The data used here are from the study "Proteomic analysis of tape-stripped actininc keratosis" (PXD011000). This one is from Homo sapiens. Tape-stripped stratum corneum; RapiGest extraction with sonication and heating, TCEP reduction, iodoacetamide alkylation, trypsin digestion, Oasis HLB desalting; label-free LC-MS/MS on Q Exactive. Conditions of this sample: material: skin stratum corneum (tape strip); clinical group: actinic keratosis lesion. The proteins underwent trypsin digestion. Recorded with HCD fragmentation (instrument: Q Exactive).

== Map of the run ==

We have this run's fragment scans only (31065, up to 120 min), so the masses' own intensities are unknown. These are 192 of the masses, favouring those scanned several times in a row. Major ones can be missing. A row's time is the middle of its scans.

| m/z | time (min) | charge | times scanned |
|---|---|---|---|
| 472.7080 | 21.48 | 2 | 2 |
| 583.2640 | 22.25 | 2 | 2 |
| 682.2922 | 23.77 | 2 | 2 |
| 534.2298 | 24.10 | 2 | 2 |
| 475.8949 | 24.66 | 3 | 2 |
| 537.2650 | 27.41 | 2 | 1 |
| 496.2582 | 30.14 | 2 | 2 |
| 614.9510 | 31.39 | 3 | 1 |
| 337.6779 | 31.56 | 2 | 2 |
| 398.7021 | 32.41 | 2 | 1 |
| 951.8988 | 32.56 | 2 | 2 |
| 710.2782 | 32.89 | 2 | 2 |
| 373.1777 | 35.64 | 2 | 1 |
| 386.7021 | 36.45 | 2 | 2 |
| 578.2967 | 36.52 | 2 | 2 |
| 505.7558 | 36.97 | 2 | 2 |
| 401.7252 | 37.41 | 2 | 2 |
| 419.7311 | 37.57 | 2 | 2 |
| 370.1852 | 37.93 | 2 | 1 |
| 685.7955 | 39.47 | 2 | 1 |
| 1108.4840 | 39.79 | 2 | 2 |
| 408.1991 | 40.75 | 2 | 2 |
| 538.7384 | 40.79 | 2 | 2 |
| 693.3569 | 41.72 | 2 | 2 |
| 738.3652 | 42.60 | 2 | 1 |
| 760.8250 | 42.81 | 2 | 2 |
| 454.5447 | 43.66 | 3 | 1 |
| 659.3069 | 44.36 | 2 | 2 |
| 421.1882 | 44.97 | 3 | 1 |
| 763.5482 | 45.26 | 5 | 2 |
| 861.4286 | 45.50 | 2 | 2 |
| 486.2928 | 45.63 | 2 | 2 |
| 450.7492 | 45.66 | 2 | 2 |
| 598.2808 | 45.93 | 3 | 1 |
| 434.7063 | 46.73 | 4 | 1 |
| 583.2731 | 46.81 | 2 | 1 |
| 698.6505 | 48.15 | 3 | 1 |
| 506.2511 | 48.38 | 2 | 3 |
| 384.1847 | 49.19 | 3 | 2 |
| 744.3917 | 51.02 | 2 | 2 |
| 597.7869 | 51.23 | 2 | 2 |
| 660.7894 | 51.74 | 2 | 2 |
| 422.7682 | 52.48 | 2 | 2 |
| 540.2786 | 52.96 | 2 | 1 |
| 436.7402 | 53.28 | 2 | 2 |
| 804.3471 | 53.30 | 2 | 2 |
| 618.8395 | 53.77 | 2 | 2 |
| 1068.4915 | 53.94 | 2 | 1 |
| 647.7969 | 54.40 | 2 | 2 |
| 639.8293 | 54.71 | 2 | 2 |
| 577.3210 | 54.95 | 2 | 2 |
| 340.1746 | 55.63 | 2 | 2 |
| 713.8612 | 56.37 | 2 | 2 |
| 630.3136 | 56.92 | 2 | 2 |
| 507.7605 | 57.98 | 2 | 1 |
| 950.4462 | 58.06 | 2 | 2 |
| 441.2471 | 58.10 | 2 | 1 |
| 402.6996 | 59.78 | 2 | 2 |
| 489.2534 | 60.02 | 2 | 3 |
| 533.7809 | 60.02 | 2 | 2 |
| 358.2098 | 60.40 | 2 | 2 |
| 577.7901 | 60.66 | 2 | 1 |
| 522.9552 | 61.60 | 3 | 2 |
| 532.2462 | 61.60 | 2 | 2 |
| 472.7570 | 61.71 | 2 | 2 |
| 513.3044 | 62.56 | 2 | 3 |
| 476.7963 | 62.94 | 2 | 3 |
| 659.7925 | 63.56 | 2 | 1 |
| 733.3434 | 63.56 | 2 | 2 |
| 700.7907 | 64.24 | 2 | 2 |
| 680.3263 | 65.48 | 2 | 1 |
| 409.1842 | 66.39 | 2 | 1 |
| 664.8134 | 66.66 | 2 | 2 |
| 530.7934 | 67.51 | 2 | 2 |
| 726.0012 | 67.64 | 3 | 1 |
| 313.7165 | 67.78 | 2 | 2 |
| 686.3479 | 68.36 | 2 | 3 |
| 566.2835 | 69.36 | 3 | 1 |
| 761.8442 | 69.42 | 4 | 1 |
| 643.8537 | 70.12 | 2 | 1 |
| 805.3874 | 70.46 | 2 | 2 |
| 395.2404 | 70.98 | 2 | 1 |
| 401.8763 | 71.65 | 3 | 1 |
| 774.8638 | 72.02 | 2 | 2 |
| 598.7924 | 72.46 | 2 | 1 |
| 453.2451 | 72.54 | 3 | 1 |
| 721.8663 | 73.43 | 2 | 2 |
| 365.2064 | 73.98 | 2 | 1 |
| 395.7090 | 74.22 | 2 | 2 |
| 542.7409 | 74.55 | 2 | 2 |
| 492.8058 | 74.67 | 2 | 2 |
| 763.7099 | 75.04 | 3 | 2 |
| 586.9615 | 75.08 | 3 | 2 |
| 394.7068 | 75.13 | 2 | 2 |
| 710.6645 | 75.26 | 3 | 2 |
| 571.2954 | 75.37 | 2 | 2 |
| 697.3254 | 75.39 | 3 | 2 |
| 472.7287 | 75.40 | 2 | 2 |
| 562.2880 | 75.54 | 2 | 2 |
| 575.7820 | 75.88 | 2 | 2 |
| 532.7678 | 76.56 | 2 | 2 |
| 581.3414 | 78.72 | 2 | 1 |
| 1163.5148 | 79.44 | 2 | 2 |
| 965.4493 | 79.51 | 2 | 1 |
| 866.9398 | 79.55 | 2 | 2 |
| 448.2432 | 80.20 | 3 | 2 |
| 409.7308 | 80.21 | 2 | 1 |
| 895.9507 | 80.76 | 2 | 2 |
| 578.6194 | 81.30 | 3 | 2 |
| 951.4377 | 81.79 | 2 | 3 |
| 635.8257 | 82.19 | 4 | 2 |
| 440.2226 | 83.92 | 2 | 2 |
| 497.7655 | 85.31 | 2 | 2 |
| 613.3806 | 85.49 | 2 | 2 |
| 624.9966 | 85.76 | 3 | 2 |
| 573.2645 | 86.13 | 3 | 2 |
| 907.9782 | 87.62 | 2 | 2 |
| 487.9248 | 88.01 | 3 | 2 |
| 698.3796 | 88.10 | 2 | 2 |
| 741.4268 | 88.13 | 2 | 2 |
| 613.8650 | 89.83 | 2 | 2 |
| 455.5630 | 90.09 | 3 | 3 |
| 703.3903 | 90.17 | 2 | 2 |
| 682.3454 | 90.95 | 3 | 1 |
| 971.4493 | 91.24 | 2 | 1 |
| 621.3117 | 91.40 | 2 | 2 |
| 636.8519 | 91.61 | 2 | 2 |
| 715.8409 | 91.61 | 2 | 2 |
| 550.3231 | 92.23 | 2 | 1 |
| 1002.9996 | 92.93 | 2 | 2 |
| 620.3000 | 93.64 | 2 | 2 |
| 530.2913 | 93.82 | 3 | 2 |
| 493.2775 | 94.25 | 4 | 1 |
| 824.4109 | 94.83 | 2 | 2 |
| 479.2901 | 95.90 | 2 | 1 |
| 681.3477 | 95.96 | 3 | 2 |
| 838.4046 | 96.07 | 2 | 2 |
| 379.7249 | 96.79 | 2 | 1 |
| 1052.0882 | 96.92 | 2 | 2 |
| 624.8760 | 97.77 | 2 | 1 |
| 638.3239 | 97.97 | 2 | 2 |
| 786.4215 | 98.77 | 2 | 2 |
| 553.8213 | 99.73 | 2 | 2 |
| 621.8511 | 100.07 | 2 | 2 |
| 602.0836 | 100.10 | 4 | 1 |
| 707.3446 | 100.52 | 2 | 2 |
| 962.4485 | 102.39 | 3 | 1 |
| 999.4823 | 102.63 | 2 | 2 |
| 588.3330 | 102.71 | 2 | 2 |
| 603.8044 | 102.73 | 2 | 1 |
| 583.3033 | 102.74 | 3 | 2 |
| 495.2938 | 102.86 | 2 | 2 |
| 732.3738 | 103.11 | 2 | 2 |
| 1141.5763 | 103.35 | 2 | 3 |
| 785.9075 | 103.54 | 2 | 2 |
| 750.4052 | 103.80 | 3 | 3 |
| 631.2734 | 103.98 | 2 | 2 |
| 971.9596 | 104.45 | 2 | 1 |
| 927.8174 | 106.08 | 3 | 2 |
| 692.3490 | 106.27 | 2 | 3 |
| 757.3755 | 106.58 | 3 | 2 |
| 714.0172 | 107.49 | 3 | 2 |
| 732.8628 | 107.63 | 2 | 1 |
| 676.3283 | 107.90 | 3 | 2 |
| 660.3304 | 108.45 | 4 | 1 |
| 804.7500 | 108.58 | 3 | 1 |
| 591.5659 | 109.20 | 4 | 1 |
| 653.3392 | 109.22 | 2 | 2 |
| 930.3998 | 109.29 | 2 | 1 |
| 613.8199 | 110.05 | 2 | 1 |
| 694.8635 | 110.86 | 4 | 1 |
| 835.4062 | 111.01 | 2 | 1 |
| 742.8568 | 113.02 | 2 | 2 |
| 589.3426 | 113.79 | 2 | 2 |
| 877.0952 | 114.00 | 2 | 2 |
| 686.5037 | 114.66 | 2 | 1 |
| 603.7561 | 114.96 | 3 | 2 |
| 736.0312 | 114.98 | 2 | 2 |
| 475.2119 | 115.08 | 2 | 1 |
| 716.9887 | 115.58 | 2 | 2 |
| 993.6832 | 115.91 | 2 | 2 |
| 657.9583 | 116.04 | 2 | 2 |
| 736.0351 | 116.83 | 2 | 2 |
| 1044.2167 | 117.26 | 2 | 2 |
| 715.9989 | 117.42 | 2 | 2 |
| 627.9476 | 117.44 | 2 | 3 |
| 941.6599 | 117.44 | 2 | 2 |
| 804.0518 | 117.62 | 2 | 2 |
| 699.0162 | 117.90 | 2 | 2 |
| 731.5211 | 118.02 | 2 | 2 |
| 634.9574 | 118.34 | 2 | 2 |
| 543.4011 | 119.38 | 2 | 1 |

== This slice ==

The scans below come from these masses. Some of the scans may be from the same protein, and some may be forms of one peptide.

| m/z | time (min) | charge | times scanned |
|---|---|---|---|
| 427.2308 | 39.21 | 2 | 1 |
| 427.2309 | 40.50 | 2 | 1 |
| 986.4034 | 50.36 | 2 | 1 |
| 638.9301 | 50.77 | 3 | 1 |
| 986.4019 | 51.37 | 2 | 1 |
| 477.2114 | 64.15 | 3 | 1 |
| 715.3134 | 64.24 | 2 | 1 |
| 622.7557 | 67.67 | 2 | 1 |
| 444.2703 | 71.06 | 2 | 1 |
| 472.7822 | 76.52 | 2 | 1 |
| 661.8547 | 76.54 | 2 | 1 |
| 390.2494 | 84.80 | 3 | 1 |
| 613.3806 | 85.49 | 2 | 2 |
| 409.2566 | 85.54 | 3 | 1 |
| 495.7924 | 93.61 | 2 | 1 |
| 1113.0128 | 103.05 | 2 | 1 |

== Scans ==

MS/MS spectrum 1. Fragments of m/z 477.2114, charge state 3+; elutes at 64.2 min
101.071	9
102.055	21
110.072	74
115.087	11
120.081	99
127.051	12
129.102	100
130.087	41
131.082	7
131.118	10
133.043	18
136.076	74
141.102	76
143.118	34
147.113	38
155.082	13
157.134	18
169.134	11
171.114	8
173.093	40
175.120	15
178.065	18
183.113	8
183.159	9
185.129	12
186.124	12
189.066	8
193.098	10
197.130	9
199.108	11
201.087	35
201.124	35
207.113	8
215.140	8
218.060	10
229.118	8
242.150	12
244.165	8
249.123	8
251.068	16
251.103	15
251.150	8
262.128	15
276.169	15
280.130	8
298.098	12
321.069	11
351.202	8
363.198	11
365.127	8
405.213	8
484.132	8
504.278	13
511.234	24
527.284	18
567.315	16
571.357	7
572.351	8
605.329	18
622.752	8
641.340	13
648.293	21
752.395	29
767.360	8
Annotation: 147.11 y1 +K; 351.20 y3 +GF; 511.23 y4 +C(+57.02); 648.29 y5 +H; 622.75 y9²⁺; 186.12 b1 +(+57.02)-K; 129.10 y1-H2O; 130.09 y1-NH3; 276.17 y2-H2O; 365.13 internal C(+57.02)GF; 484.13 internal C(+57.02)C(+57.02)Y; 110.07 imm(H); 120.08 imm(F); 133.04 imm(C(cam)); 136.08 imm(Y)
Candidate: (+57.02)-KC(+57.02)C(+57.02)YLHC(+57.02)GFK 0.65; K(+57.02)C(+57.02)C(+57.02)YLHC(+57.02)GFK 0.10
From: WAP four-disulfide core domain protein 12 (WFDC12, Q8WWY7), if the peptide is right

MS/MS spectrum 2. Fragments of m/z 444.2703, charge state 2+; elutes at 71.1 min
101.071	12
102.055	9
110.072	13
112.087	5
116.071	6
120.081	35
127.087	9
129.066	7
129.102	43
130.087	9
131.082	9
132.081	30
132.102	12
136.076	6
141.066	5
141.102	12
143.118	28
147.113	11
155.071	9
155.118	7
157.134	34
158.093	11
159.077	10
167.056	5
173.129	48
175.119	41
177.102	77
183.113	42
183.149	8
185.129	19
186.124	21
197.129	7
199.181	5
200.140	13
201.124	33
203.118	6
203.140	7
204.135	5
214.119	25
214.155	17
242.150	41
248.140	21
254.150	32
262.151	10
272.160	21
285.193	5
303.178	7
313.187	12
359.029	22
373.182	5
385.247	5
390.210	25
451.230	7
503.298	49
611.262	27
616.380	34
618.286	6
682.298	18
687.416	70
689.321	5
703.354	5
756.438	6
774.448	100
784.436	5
Annotation: 175.12 y1 +R; 262.15 y2 +S; 390.21 y3 +Q; 503.30 y4 +L; 616.38 y5 +L; 687.42 y6 +A; 774.45 y7 +S; 201.12 b2 +IS; 272.16 b3 +A; 385.25 b4 +L; 158.09 y1-NH3; 373.18 y3-NH3; 756.44 y7-H2O; 183.11 b2-H2O; 254.15 b3-H2O; 173.13 a2; 131.08 internal SA-CO; 141.07 internal SA-H2O; 157.13 internal AL-CO; 159.08 internal SA; 185.13 internal AL; 214.16 internal LQ-CO; 242.15 internal LQ; 101.07 imm(Q); 112.09 imm(R-NH3)
Candidate: ISALLQSR 0.99
From: N-fatty-acyl-amino acid synthase/hydrolase PM20D1 (PM20D1, Q6GTS8)

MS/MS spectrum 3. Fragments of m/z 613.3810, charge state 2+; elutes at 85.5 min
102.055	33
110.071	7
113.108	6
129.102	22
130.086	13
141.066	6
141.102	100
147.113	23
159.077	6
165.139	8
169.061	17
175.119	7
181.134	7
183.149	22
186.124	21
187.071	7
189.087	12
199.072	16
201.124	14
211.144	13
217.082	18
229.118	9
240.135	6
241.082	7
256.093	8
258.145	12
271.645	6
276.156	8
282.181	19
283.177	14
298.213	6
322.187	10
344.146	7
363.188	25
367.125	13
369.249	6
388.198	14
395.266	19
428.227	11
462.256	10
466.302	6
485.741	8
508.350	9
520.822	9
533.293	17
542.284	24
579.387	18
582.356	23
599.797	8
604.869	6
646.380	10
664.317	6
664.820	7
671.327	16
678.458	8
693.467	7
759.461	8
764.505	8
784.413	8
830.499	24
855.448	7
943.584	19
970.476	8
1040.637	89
Annotation: 147.11 y1 +K; 276.16 y2 +E; 363.19 y3 +S; 462.26 y4 +V; 533.29 y5 +A; 646.38 y6 +I; 759.46 y7 +L; 830.50 y8 +A; 943.58 y9 +I; 1040.64 y10 +P; 520.82 y10²⁺; 186.12 b1 +(+57.02)-K; 283.18 b2 +P; 693.47 b6; 764.51 b7 +A; 129.10 y1-H2O; 130.09 y1-NH3; 258.15 y2-H2O; 282.18 b5-NH3²⁺; 604.87 p-NH3²⁺; 298.21 internal IAL; 369.25 internal ALIA; 395.27 internal PIAL; 508.35 internal PIALI; 579.39 internal PIALIA; 102.06 imm(E)
Candidate: (+57.02)-KPIALIAVSEK 0.85
From: N-fatty-acyl-amino acid synthase/hydrolase PM20D1 (PM20D1, Q6GTS8)

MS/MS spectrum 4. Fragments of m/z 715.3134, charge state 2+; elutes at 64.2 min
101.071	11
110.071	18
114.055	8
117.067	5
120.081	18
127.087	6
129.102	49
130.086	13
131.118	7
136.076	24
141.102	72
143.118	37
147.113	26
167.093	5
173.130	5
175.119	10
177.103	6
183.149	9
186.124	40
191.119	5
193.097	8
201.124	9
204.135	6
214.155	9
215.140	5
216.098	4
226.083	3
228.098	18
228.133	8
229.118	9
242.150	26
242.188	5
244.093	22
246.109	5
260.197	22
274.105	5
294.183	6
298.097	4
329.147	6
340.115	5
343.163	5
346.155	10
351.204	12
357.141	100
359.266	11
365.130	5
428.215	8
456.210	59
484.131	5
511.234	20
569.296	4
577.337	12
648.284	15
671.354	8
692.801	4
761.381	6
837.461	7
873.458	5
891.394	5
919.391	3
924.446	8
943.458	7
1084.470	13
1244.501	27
Annotation: 147.11 y1 +K; 294.18 y2 +F; 351.20 y3 +G; 511.23 y4 +C(+57.02); 761.38 y6 +LH; 924.45 y7 +Y; 1084.47 y8 +C(+57.02); 1244.50 y9 +C(+57.02); 186.12 b1 +(+57.02)-K; 346.16 b2 +C(+57.02); 919.39 b6; 129.10 y1-H2O; 130.09 y1-NH3; 891.39 a6; 365.13 internal C(+57.02)GF; 484.13 internal C(+57.02)C(+57.02)Y; 110.07 imm(H); 120.08 imm(F); 136.08 imm(Y)
Candidate: (+57.02)-KC(+57.02)C(+57.02)YLHC(+57.02)GFK 0.80; K(+57.02)C(+57.02)C(+57.02)YLHC(+57.02)GFK 0.10
From: WAP four-disulfide core domain protein 12 (WFDC12, Q8WWY7)

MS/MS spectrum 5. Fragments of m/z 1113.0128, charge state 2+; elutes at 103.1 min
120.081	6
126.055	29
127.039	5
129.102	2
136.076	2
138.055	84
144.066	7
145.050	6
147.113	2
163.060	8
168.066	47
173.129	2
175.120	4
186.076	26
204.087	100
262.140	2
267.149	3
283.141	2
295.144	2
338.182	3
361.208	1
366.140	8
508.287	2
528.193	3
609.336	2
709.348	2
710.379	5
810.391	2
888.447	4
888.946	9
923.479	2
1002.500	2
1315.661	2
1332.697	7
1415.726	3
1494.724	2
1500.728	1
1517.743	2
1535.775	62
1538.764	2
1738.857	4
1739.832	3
Annotation: 175.12 y1 +R; 338.18 y2 +Y; 508.29 y4 +GI; 609.34 y5 +T; 710.38 y6 +T; 295.14 b2 +FF; 267.15 a2; 138.06 ox HexNAc fragment; 144.07 ox HexNAc fragment; 168.07 ox HexNAc-2H2O; 186.08 ox HexNAc-H2O; 204.09 ox HexNAc; 366.14 ox HexHexNAc; 528.19 ox Hex2HexNAc; 1332.70 Y0; 1535.78 Y1; 1738.86 Y2; 120.08 imm(F); 136.08 imm(Y)
Candidate: FFTN(+892.32)LTTGIYR 0.90
From: N-fatty-acyl-amino acid synthase/hydrolase PM20D1 (PM20D1, Q6GTS8)

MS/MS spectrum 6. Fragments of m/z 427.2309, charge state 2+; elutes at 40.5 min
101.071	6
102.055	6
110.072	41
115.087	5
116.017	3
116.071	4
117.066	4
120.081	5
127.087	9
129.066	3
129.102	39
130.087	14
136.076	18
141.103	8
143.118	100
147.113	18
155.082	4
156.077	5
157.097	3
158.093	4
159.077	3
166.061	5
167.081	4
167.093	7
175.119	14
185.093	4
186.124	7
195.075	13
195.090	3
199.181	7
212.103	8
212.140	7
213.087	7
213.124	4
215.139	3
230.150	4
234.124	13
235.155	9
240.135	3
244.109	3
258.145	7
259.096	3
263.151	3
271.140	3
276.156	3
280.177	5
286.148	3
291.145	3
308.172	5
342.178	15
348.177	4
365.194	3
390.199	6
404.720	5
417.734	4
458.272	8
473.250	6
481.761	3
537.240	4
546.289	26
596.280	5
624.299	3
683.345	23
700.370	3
Annotation: 147.11 y1 +K; 276.16 y2 +E; 390.20 y3 +N; 546.29 y5 +GV; 683.35 y6 +H; 342.18 y6²⁺; 308.17 b2 +(+57.02)-IH; 365.19 b3 +G; 129.10 y1-H2O; 130.09 y1-NH3; 258.15 y2-H2O; 143.12 a1; 280.18 a2; 157.10 internal GV; 167.09 internal HG-CO; 195.09 internal HG; 271.14 internal GVN; 102.06 imm(E); 110.07 imm(H)
Candidate: (+57.02)-IHGVNEK 0.90
From: N-fatty-acyl-amino acid synthase/hydrolase PM20D1 (PM20D1, Q6GTS8)

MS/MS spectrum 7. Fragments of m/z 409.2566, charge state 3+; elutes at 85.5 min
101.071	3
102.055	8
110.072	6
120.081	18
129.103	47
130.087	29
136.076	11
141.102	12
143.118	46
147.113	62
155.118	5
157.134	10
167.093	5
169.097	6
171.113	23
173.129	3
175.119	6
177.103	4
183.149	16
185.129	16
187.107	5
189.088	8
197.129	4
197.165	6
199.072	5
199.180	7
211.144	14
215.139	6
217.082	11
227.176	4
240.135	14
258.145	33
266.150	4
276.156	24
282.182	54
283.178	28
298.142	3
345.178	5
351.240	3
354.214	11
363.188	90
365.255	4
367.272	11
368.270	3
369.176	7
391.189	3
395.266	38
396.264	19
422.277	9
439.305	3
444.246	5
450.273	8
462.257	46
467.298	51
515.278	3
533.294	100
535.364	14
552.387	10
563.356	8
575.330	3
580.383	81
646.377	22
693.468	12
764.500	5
The same neutral mass as scan 3, in a different charge state and at about the same time. Shared peaks include scan 3's b6, b7, y1, y2, y3, y4, y5 and y6.
Annotation: 147.11 y1 +K; 276.16 y2 +E; 363.19 y3 +S; 462.26 y4 +V; 533.29 y5 +A; 646.38 y6 +I; 283.18 b2 +(+57.02)-KP; 396.26 b3 +I; 467.30 b4 +A; 580.38 b5 +L; 693.47 b6 +I; 764.50 b7 +A; 129.10 y1-H2O; 130.09 y1-NH3; 258.15 y2-H2O; 345.18 y3-H2O; 444.25 y4-H2O; 515.28 y5-H2O; 266.15 b2-NH3; 450.27 b4-NH3; 563.36 b5-NH3; 282.18 b5-NH3²⁺; 368.27 a3; 439.31 a4; 552.39 a5; 143.12 internal AV-CO; 157.13 internal IA-CO; 169.10 internal VS-H2O; 171.11 internal AV; 183.15 internal PI-CO; 185.13 internal IA; 187.11 internal VS; 189.09 internal SE-CO; 199.07 internal SE-H2O; 199.18 internal LI-CO; 211.14 internal PI; 217.08 internal SE; 227.18 internal LI; 395.27 internal PIAL; 102.06 imm(E)
Candidate: (+57.02)-KPIALIAVSEK 0.65
From: N-fatty-acyl-amino acid synthase/hydrolase PM20D1 (PM20D1, Q6GTS8), if the peptide is right

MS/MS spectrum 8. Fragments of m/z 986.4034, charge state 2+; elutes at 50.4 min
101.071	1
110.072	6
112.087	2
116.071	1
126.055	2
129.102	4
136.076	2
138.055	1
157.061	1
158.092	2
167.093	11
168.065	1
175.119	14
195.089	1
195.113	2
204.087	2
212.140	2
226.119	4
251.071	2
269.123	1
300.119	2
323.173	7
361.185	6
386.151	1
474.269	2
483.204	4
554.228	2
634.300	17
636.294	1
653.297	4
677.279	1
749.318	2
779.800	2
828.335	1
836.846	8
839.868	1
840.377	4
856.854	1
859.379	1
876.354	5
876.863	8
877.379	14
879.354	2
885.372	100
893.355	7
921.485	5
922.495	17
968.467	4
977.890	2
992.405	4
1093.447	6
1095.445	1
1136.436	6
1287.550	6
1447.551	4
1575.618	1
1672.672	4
Annotation: 175.12 y1 +R; 361.19 y3 +GE; 474.27 y4 +L; 634.30 y5 +C(+57.02); 749.32 y6 +D; 877.38 y7 +Q; 992.41 y8 +D; 1093.45 y9 +T; 1287.55 y10 +H(+57.02); 1447.55 y11 +C(+57.02); 1575.62 y12 +Q; 1672.67 y13 +P; 836.85 y13²⁺; 885.37 y14²⁺ +P; 300.12 b3 +SDP; 879.35 b7; 158.09 y1-NH3; 859.38 y7-H2O; 779.80 y12-NH3²⁺; 828.34 y13-NH3²⁺; 876.35 y14-H2O²⁺; 876.86 y14-NH3²⁺; 977.89 p-NH3²⁺; 195.11 internal PP; 226.12 internal PQ; 323.17 internal PPQ; 386.15 internal PQC(+57.02); 483.20 internal PPQC(+57.02); 677.28 internal PPQC(+57.02)H(+57.02); 101.07 imm(Q); 110.07 imm(H); 112.09 imm(R-NH3)
Candidate: SDPPQC(+57.02)H(+57.02)TDQDC(+57.02)LGER 0.90
From: WAP four-disulfide core domain protein 12 (WFDC12, Q8WWY7)

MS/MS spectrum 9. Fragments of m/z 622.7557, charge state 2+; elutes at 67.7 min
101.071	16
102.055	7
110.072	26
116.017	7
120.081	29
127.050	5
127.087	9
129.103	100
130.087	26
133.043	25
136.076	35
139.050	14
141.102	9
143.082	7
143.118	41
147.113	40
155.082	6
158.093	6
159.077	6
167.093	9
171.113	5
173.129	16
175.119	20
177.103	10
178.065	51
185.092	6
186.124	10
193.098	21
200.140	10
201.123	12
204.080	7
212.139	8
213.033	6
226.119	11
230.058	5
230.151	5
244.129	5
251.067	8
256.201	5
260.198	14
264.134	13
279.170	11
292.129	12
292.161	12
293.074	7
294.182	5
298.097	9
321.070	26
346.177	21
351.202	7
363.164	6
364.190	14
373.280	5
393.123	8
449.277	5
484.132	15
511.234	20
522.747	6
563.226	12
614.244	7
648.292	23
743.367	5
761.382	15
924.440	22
Annotation: 147.11 y1 +K; 294.18 y2 +F; 351.20 y3 +G; 511.23 y4 +C(+57.02); 648.29 y5 +H; 761.38 y6 +L; 924.44 y7 +Y; 321.07 b2 +C(+57.02)C(+57.02); 484.13 b3 +Y; 129.10 y1-H2O; 130.09 y1-NH3; 133.04 a1; 293.07 a2; 614.24 p-NH3²⁺; 110.07 imm(H); 120.08 imm(F); 136.08 imm(Y)
Candidate: C(+57.02)C(+57.02)YLHC(+57.02)GFK 0.99
From: WAP four-disulfide core domain protein 12 (WFDC12, Q8WWY7)

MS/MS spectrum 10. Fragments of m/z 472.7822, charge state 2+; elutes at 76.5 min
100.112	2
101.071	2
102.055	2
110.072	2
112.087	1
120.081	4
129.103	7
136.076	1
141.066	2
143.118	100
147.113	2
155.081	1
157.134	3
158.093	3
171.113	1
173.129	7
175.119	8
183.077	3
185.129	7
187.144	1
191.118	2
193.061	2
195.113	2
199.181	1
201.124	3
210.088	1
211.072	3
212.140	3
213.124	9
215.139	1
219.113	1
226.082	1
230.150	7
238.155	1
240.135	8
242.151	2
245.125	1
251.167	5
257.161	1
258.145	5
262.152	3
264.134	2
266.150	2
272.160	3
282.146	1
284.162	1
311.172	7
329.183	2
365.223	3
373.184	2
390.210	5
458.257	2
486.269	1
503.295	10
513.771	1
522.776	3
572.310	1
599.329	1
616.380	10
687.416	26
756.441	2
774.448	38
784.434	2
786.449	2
Relative to scan 2, this peptide measures about 57.02 Da heavier. Shared peaks include that scan's y1, y2, y3, y4, y5, y6 and y7. Moved by the same mass: that scan's b2 to 258.15, b3 to 329.18.
Annotation: 175.12 y1 +R; 262.15 y2 +S; 390.21 y3 +Q; 503.30 y4 +L; 616.38 y5 +L; 687.42 y6 +A; 774.45 y7 +S; 171.11 b1 +(+57.02)-I; 258.15 b2 +S; 329.18 b3 +A; 158.09 y1-NH3; 245.13 y2-NH3; 373.18 y3-NH3; 486.27 y4-NH3; 756.44 y7-H2O; 240.14 b2-H2O; 311.17 b3-H2O; 143.12 a1; 230.15 a2; 157.13 internal AL-CO; 185.13 internal AL; 242.15 internal LQ; 272.16 internal SAL; 101.07 imm(Q); 112.09 imm(R-NH3)
Candidate: (+57.02)-ISALLQSR 0.85
From: N-fatty-acyl-amino acid synthase/hydrolase PM20D1 (PM20D1, Q6GTS8)

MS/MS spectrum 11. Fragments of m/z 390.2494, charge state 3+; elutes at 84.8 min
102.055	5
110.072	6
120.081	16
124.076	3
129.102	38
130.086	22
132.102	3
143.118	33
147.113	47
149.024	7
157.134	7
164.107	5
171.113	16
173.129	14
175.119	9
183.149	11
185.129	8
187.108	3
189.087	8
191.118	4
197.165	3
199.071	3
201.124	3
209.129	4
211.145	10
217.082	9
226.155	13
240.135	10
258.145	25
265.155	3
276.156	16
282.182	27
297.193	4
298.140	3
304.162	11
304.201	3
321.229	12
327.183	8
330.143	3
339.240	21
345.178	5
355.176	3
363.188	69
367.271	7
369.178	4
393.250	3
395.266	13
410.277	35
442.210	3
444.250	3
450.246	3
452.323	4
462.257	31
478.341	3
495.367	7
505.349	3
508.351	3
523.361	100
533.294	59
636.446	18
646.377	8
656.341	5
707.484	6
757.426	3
Compared with scan 3, this peptide measures about 57.02 Da lighter. Shared peaks include scan 3's y1, y2, y3, y4, y5 and y6. Shifted by that mass: scan 3's b2 to 226.16, b6 to 636.45, b7 to 707.48.
Annotation: 147.11 y1 +K; 276.16 y2 +E; 363.19 y3 +S; 462.26 y4 +V; 533.29 y5 +A; 646.38 y6 +I; 226.16 b2 +KP; 339.24 b3 +I; 410.28 b4 +A; 523.36 b5 +L; 636.45 b6 +I; 707.48 b7 +A; 129.10 y1-H2O; 130.09 y1-NH3; 258.15 y2-H2O; 345.18 y3-H2O; 444.25 y4-H2O; 209.13 b2-NH3; 321.23 b3-H2O; 393.25 b4-NH3; 505.35 b5-H2O; 395.27 b8-NH3²⁺; 495.37 a5; 143.12 internal AV-CO; 157.13 internal IA-CO; 171.11 internal AV; 183.15 internal PI-CO; 185.13 internal IA; 187.11 internal VS; 189.09 internal SE-CO; 199.07 internal SE-H2O; 211.15 internal PI; 217.08 internal SE; 282.18 internal PIA; 508.35 internal PIALI; 102.06 imm(E)
Candidate: KPIALIAVSEK 0.99
From: N-fatty-acyl-amino acid synthase/hydrolase PM20D1 (PM20D1, Q6GTS8)

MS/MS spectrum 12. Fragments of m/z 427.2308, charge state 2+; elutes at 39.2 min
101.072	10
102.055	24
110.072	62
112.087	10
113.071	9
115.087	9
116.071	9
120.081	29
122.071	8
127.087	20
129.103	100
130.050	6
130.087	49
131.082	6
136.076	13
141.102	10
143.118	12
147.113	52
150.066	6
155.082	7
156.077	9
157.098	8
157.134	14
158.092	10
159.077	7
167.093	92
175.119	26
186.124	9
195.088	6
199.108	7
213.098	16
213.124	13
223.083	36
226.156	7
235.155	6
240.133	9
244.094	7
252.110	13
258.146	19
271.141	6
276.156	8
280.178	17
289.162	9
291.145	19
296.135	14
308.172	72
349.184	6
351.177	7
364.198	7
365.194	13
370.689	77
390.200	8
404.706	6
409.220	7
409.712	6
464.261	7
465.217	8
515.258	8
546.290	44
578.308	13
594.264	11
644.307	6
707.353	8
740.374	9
The same precursor as scan 6. A modification may sit on another residue here, which would move the fragments between the two sites. The peaks in common include that scan's b2, b3, y1, y2, y3 and y5.
Annotation: 147.11 y1 +K; 276.16 y2 +E; 390.20 y3 +N; 546.29 y5 +GV; 740.37 y6 +H(+57.02); 370.69 y6²⁺; 308.17 b2 +IH(+57.02); 365.19 b3 +G; 464.26 b4 +V; 578.31 b5 +N; 707.35 b6 +E; 129.10 y1-H2O; 130.09 y1-NH3; 258.15 y2-H2O; 280.18 a2; 271.14 internal GVN; 351.18 internal H(+57.02)GV; 102.06 imm(E); 110.07 imm(H)
Candidate: IH(+57.02)GVNEK 0.90
From: N-fatty-acyl-amino acid synthase/hydrolase PM20D1 (PM20D1, Q6GTS8)

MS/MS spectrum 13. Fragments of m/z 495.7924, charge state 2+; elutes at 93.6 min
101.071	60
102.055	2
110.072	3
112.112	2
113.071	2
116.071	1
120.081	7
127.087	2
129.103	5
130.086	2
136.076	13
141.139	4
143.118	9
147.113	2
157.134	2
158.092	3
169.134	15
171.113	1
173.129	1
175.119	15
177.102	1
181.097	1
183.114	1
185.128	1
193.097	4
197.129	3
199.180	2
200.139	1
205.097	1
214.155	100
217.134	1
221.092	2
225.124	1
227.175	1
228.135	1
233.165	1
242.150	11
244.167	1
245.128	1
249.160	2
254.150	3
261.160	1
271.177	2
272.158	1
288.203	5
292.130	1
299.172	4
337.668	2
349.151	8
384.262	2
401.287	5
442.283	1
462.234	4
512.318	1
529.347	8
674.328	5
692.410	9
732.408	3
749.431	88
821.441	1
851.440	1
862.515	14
Annotation: 175.12 y1 +R; 288.20 y2 +L; 401.29 y3 +L; 529.35 y4 +Q; 692.41 y5 +Y; 749.43 y6 +G; 862.52 y7 +L; 242.15 b2 +(+57.02)-AL; 299.17 b3 +G; 462.23 b4 +Y; 158.09 y1-NH3; 384.26 y3-NH3; 512.32 y4-NH3; 732.41 y6-NH3; 101.07 a1; 214.16 a2; 271.18 a3; 143.12 internal LG-CO; 171.11 internal LG; 193.10 internal GY-CO; 199.18 internal LL-CO; 221.09 internal GY; 227.18 internal LL; 292.13 internal YQ; 349.15 internal GYQ; 136.08 imm(Y)
Candidate: (+57.02)-ALGYQLLR 0.85
From: N-fatty-acyl-amino acid synthase/hydrolase PM20D1 (PM20D1, Q6GTS8)

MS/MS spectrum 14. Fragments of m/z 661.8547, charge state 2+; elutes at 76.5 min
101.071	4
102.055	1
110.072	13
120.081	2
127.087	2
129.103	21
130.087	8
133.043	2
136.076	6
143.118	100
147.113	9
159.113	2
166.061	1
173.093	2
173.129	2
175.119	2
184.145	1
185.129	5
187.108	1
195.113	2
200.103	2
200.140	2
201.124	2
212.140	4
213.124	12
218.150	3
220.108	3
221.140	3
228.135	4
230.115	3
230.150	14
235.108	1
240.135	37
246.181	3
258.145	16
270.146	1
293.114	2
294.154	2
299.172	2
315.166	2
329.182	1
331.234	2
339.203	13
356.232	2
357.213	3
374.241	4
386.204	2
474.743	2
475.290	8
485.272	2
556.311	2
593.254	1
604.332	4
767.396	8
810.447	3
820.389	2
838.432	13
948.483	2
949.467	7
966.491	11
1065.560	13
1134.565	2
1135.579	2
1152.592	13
Annotation: 147.11 y1 +K; 246.18 y2 +V; 374.24 y3 +Q; 475.29 y4 +T; 604.33 y5 +E; 767.40 y6 +Y; 838.43 y7 +A; 966.49 y8 +Q; 1065.56 y9 +V; 1152.59 y10 +S; 258.15 b2 +(+57.02)-IS; 357.21 b3 +V; 485.27 b4 +Q; 556.31 b5 +A; 949.47 b8 +YET; 129.10 y1-H2O; 130.09 y1-NH3; 356.23 y3-H2O; 294.15 y5-NH3²⁺; 948.48 y8-H2O; 474.74 y8-H2O²⁺; 240.14 b2-H2O; 339.20 b3-H2O; 143.12 a1; 230.15 a2; 159.11 internal SV-CO; 187.11 internal SV; 200.10 internal QA; 200.14 internal VQ-CO; 228.14 internal VQ; 230.12 internal TQ; 235.11 internal AY; 293.11 internal YE; 299.17 internal VQA; 315.17 internal SVQ; 329.18 internal TQV; 386.20 internal SVQA; 101.07 imm(Q); 102.06 imm(E); 136.08 imm(Y)
Candidate: (+57.02)-ISVQAYETQVK 0.85
From: N-fatty-acyl-amino acid synthase/hydrolase PM20D1 (PM20D1, Q6GTS8)

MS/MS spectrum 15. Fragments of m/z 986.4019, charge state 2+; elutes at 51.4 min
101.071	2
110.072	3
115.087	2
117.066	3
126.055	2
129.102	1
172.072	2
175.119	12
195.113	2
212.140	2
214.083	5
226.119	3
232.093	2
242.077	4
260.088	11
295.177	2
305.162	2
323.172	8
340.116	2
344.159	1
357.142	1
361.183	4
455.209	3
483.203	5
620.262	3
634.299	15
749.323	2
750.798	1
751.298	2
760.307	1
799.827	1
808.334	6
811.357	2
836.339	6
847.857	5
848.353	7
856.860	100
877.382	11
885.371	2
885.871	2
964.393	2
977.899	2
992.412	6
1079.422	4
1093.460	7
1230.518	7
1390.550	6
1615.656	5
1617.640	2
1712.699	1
Same precursor as scan 8. A modification may sit on another residue here, which would move the fragments between the two sites. Shared peaks include scan 8's y1, y3, y5, y6, y7, y8 and y9.
Annotation: 175.12 y1 +R; 361.18 y3 +GE; 634.30 y5 +C(+57.02)L; 749.32 y6 +D; 877.38 y7 +Q; 992.41 y8 +D; 1093.46 y9 +T; 1230.52 y10 +H; 1390.55 y11 +C(+57.02); 1615.66 y13 +PQ; 808.33 y13²⁺; 1712.70 y14 +P; 856.86 y14²⁺; 260.09 b2 +(+57.02)-SD; 357.14 b3 +P; 344.16 y3-NH3; 750.80 y12-H2O²⁺; 751.30 y12-NH3²⁺; 799.83 y13-NH3²⁺; 847.86 y14-H2O²⁺; 848.35 y14-NH3²⁺; 242.08 b2-H2O; 117.07 a1; 232.09 a2; 195.11 internal PP; 226.12 internal PQ; 323.17 internal PPQ; 483.20 internal PPQC(+57.02); 620.26 internal PPQC(+57.02)H; 101.07 imm(Q); 110.07 imm(H)
Candidate: (+57.02)-SDPPQC(+57.02)HTDQDC(+57.02)LGER 0.70
From: WAP four-disulfide core domain protein 12 (WFDC12, Q8WWY7), if the peptide is right

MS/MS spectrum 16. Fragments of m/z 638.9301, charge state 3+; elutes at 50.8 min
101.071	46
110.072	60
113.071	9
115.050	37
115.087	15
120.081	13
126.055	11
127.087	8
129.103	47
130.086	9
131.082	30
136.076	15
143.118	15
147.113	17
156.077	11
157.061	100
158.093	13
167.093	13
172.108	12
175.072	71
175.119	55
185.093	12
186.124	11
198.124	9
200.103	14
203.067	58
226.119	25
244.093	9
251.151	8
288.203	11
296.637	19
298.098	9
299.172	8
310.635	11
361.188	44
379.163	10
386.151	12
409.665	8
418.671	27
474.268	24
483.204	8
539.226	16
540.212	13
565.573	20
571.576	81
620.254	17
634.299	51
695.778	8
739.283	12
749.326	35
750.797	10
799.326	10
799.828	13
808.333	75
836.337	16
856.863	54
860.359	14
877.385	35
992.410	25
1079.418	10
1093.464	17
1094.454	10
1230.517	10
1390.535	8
Against scan 8, the neutral mass is about 57.02 Da lighter. Recurring here: scan 8's y1, y3, y4, y5, y6, y7, y8 and y9. Shifted by that mass, divided by the ion's charge: scan 8's y10 to 1230.52, y13²⁺ to 808.33, y14²⁺ to 856.86.
Annotation: 175.12 y1 +R; 361.19 y3 +GE; 474.27 y4 +L; 634.30 y5 +C(+57.02); 749.33 y6 +D; 877.39 y7 +Q; 992.41 y8 +D; 1093.46 y9 +T; 1230.52 y10 +H; 695.78 y11²⁺ +C(+57.02); 808.33 y13²⁺ +PQ; 539.23 y13³⁺; 856.86 y14²⁺ +P; 571.58 y14³⁺; 203.07 b2 +SD; 158.09 y1-NH3; 860.36 y7-NH3; 750.80 y12-H2O²⁺; 799.33 y13-H2O²⁺; 799.83 y13-NH3²⁺; 379.16 b4-H2O; 175.07 a2; 198.12 internal PQ-CO; 226.12 internal PQ; 244.09 internal DQ; 298.10 internal C(+57.02)H; 386.15 internal PQC(+57.02); 483.20 internal PPQC(+57.02); 739.28 internal PQC(+57.02)HTD; 101.07 imm(Q); 110.07 imm(H)
Candidate: SDPPQC(+57.02)HTDQDC(+57.02)LGER 0.99
From: WAP four-disulfide core domain protein 12 (WFDC12, Q8WWY7)

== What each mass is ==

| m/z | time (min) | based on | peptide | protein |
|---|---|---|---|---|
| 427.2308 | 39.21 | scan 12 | IH(+57.02)GVNEK | PM20D1 |
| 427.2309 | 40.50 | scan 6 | (+57.02)-IHGVNEK | PM20D1 |
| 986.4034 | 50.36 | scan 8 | SDPPQC(+57.02)H(+57.02)TDQDC(+57.02)LGER | WFDC12 |
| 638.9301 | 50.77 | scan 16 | SDPPQC(+57.02)HTDQDC(+57.02)LGER | WFDC12 |
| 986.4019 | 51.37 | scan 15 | (+57.02)-SDPPQC(+57.02)HTDQDC(+57.02)LGER (uncertain) | WFDC12, if the peptide is right |
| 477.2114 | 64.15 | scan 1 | (+57.02)-KC(+57.02)C(+57.02)YLHC(+57.02)GFK (uncertain) | WFDC12, if the peptide is right |
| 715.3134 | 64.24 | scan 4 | (+57.02)-KC(+57.02)C(+57.02)YLHC(+57.02)GFK (site uncertain) | WFDC12 |
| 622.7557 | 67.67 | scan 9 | C(+57.02)C(+57.02)YLHC(+57.02)GFK | WFDC12 |
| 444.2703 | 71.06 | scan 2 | ISALLQSR | PM20D1 |
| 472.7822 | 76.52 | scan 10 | (+57.02)-ISALLQSR | PM20D1 |
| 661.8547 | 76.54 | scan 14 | (+57.02)-ISVQAYETQVK | PM20D1 |
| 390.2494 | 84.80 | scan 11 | KPIALIAVSEK | PM20D1 |
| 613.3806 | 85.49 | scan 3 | (+57.02)-KPIALIAVSEK | PM20D1 |
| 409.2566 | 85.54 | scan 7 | (+57.02)-KPIALIAVSEK (uncertain) | PM20D1, if the peptide is right |
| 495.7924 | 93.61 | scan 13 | (+57.02)-ALGYQLLR | PM20D1 |
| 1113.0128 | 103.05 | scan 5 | FFTN(+892.32)LTTGIYR | PM20D1 |

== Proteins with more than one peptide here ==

- Scans 2, 3, 5, 6, 10, 11, 12, 13 and 14: 6 peptides of N-fatty-acyl-amino acid synthase/hydrolase PM20D1 (PM20D1, Q6GTS8). These scans cover residues 201-208, 232-242, 406-413, 439-449 and 463-480 of its 502 residues. Scan 7 may belong here too.
- Scans 4, 8, 9 and 16: 3 peptides of WAP four-disulfide core domain protein 12 (WFDC12, Q8WWY7). These scans cover residues 44-69 of its 111 residues. Scans 1 and 15 may belong here too.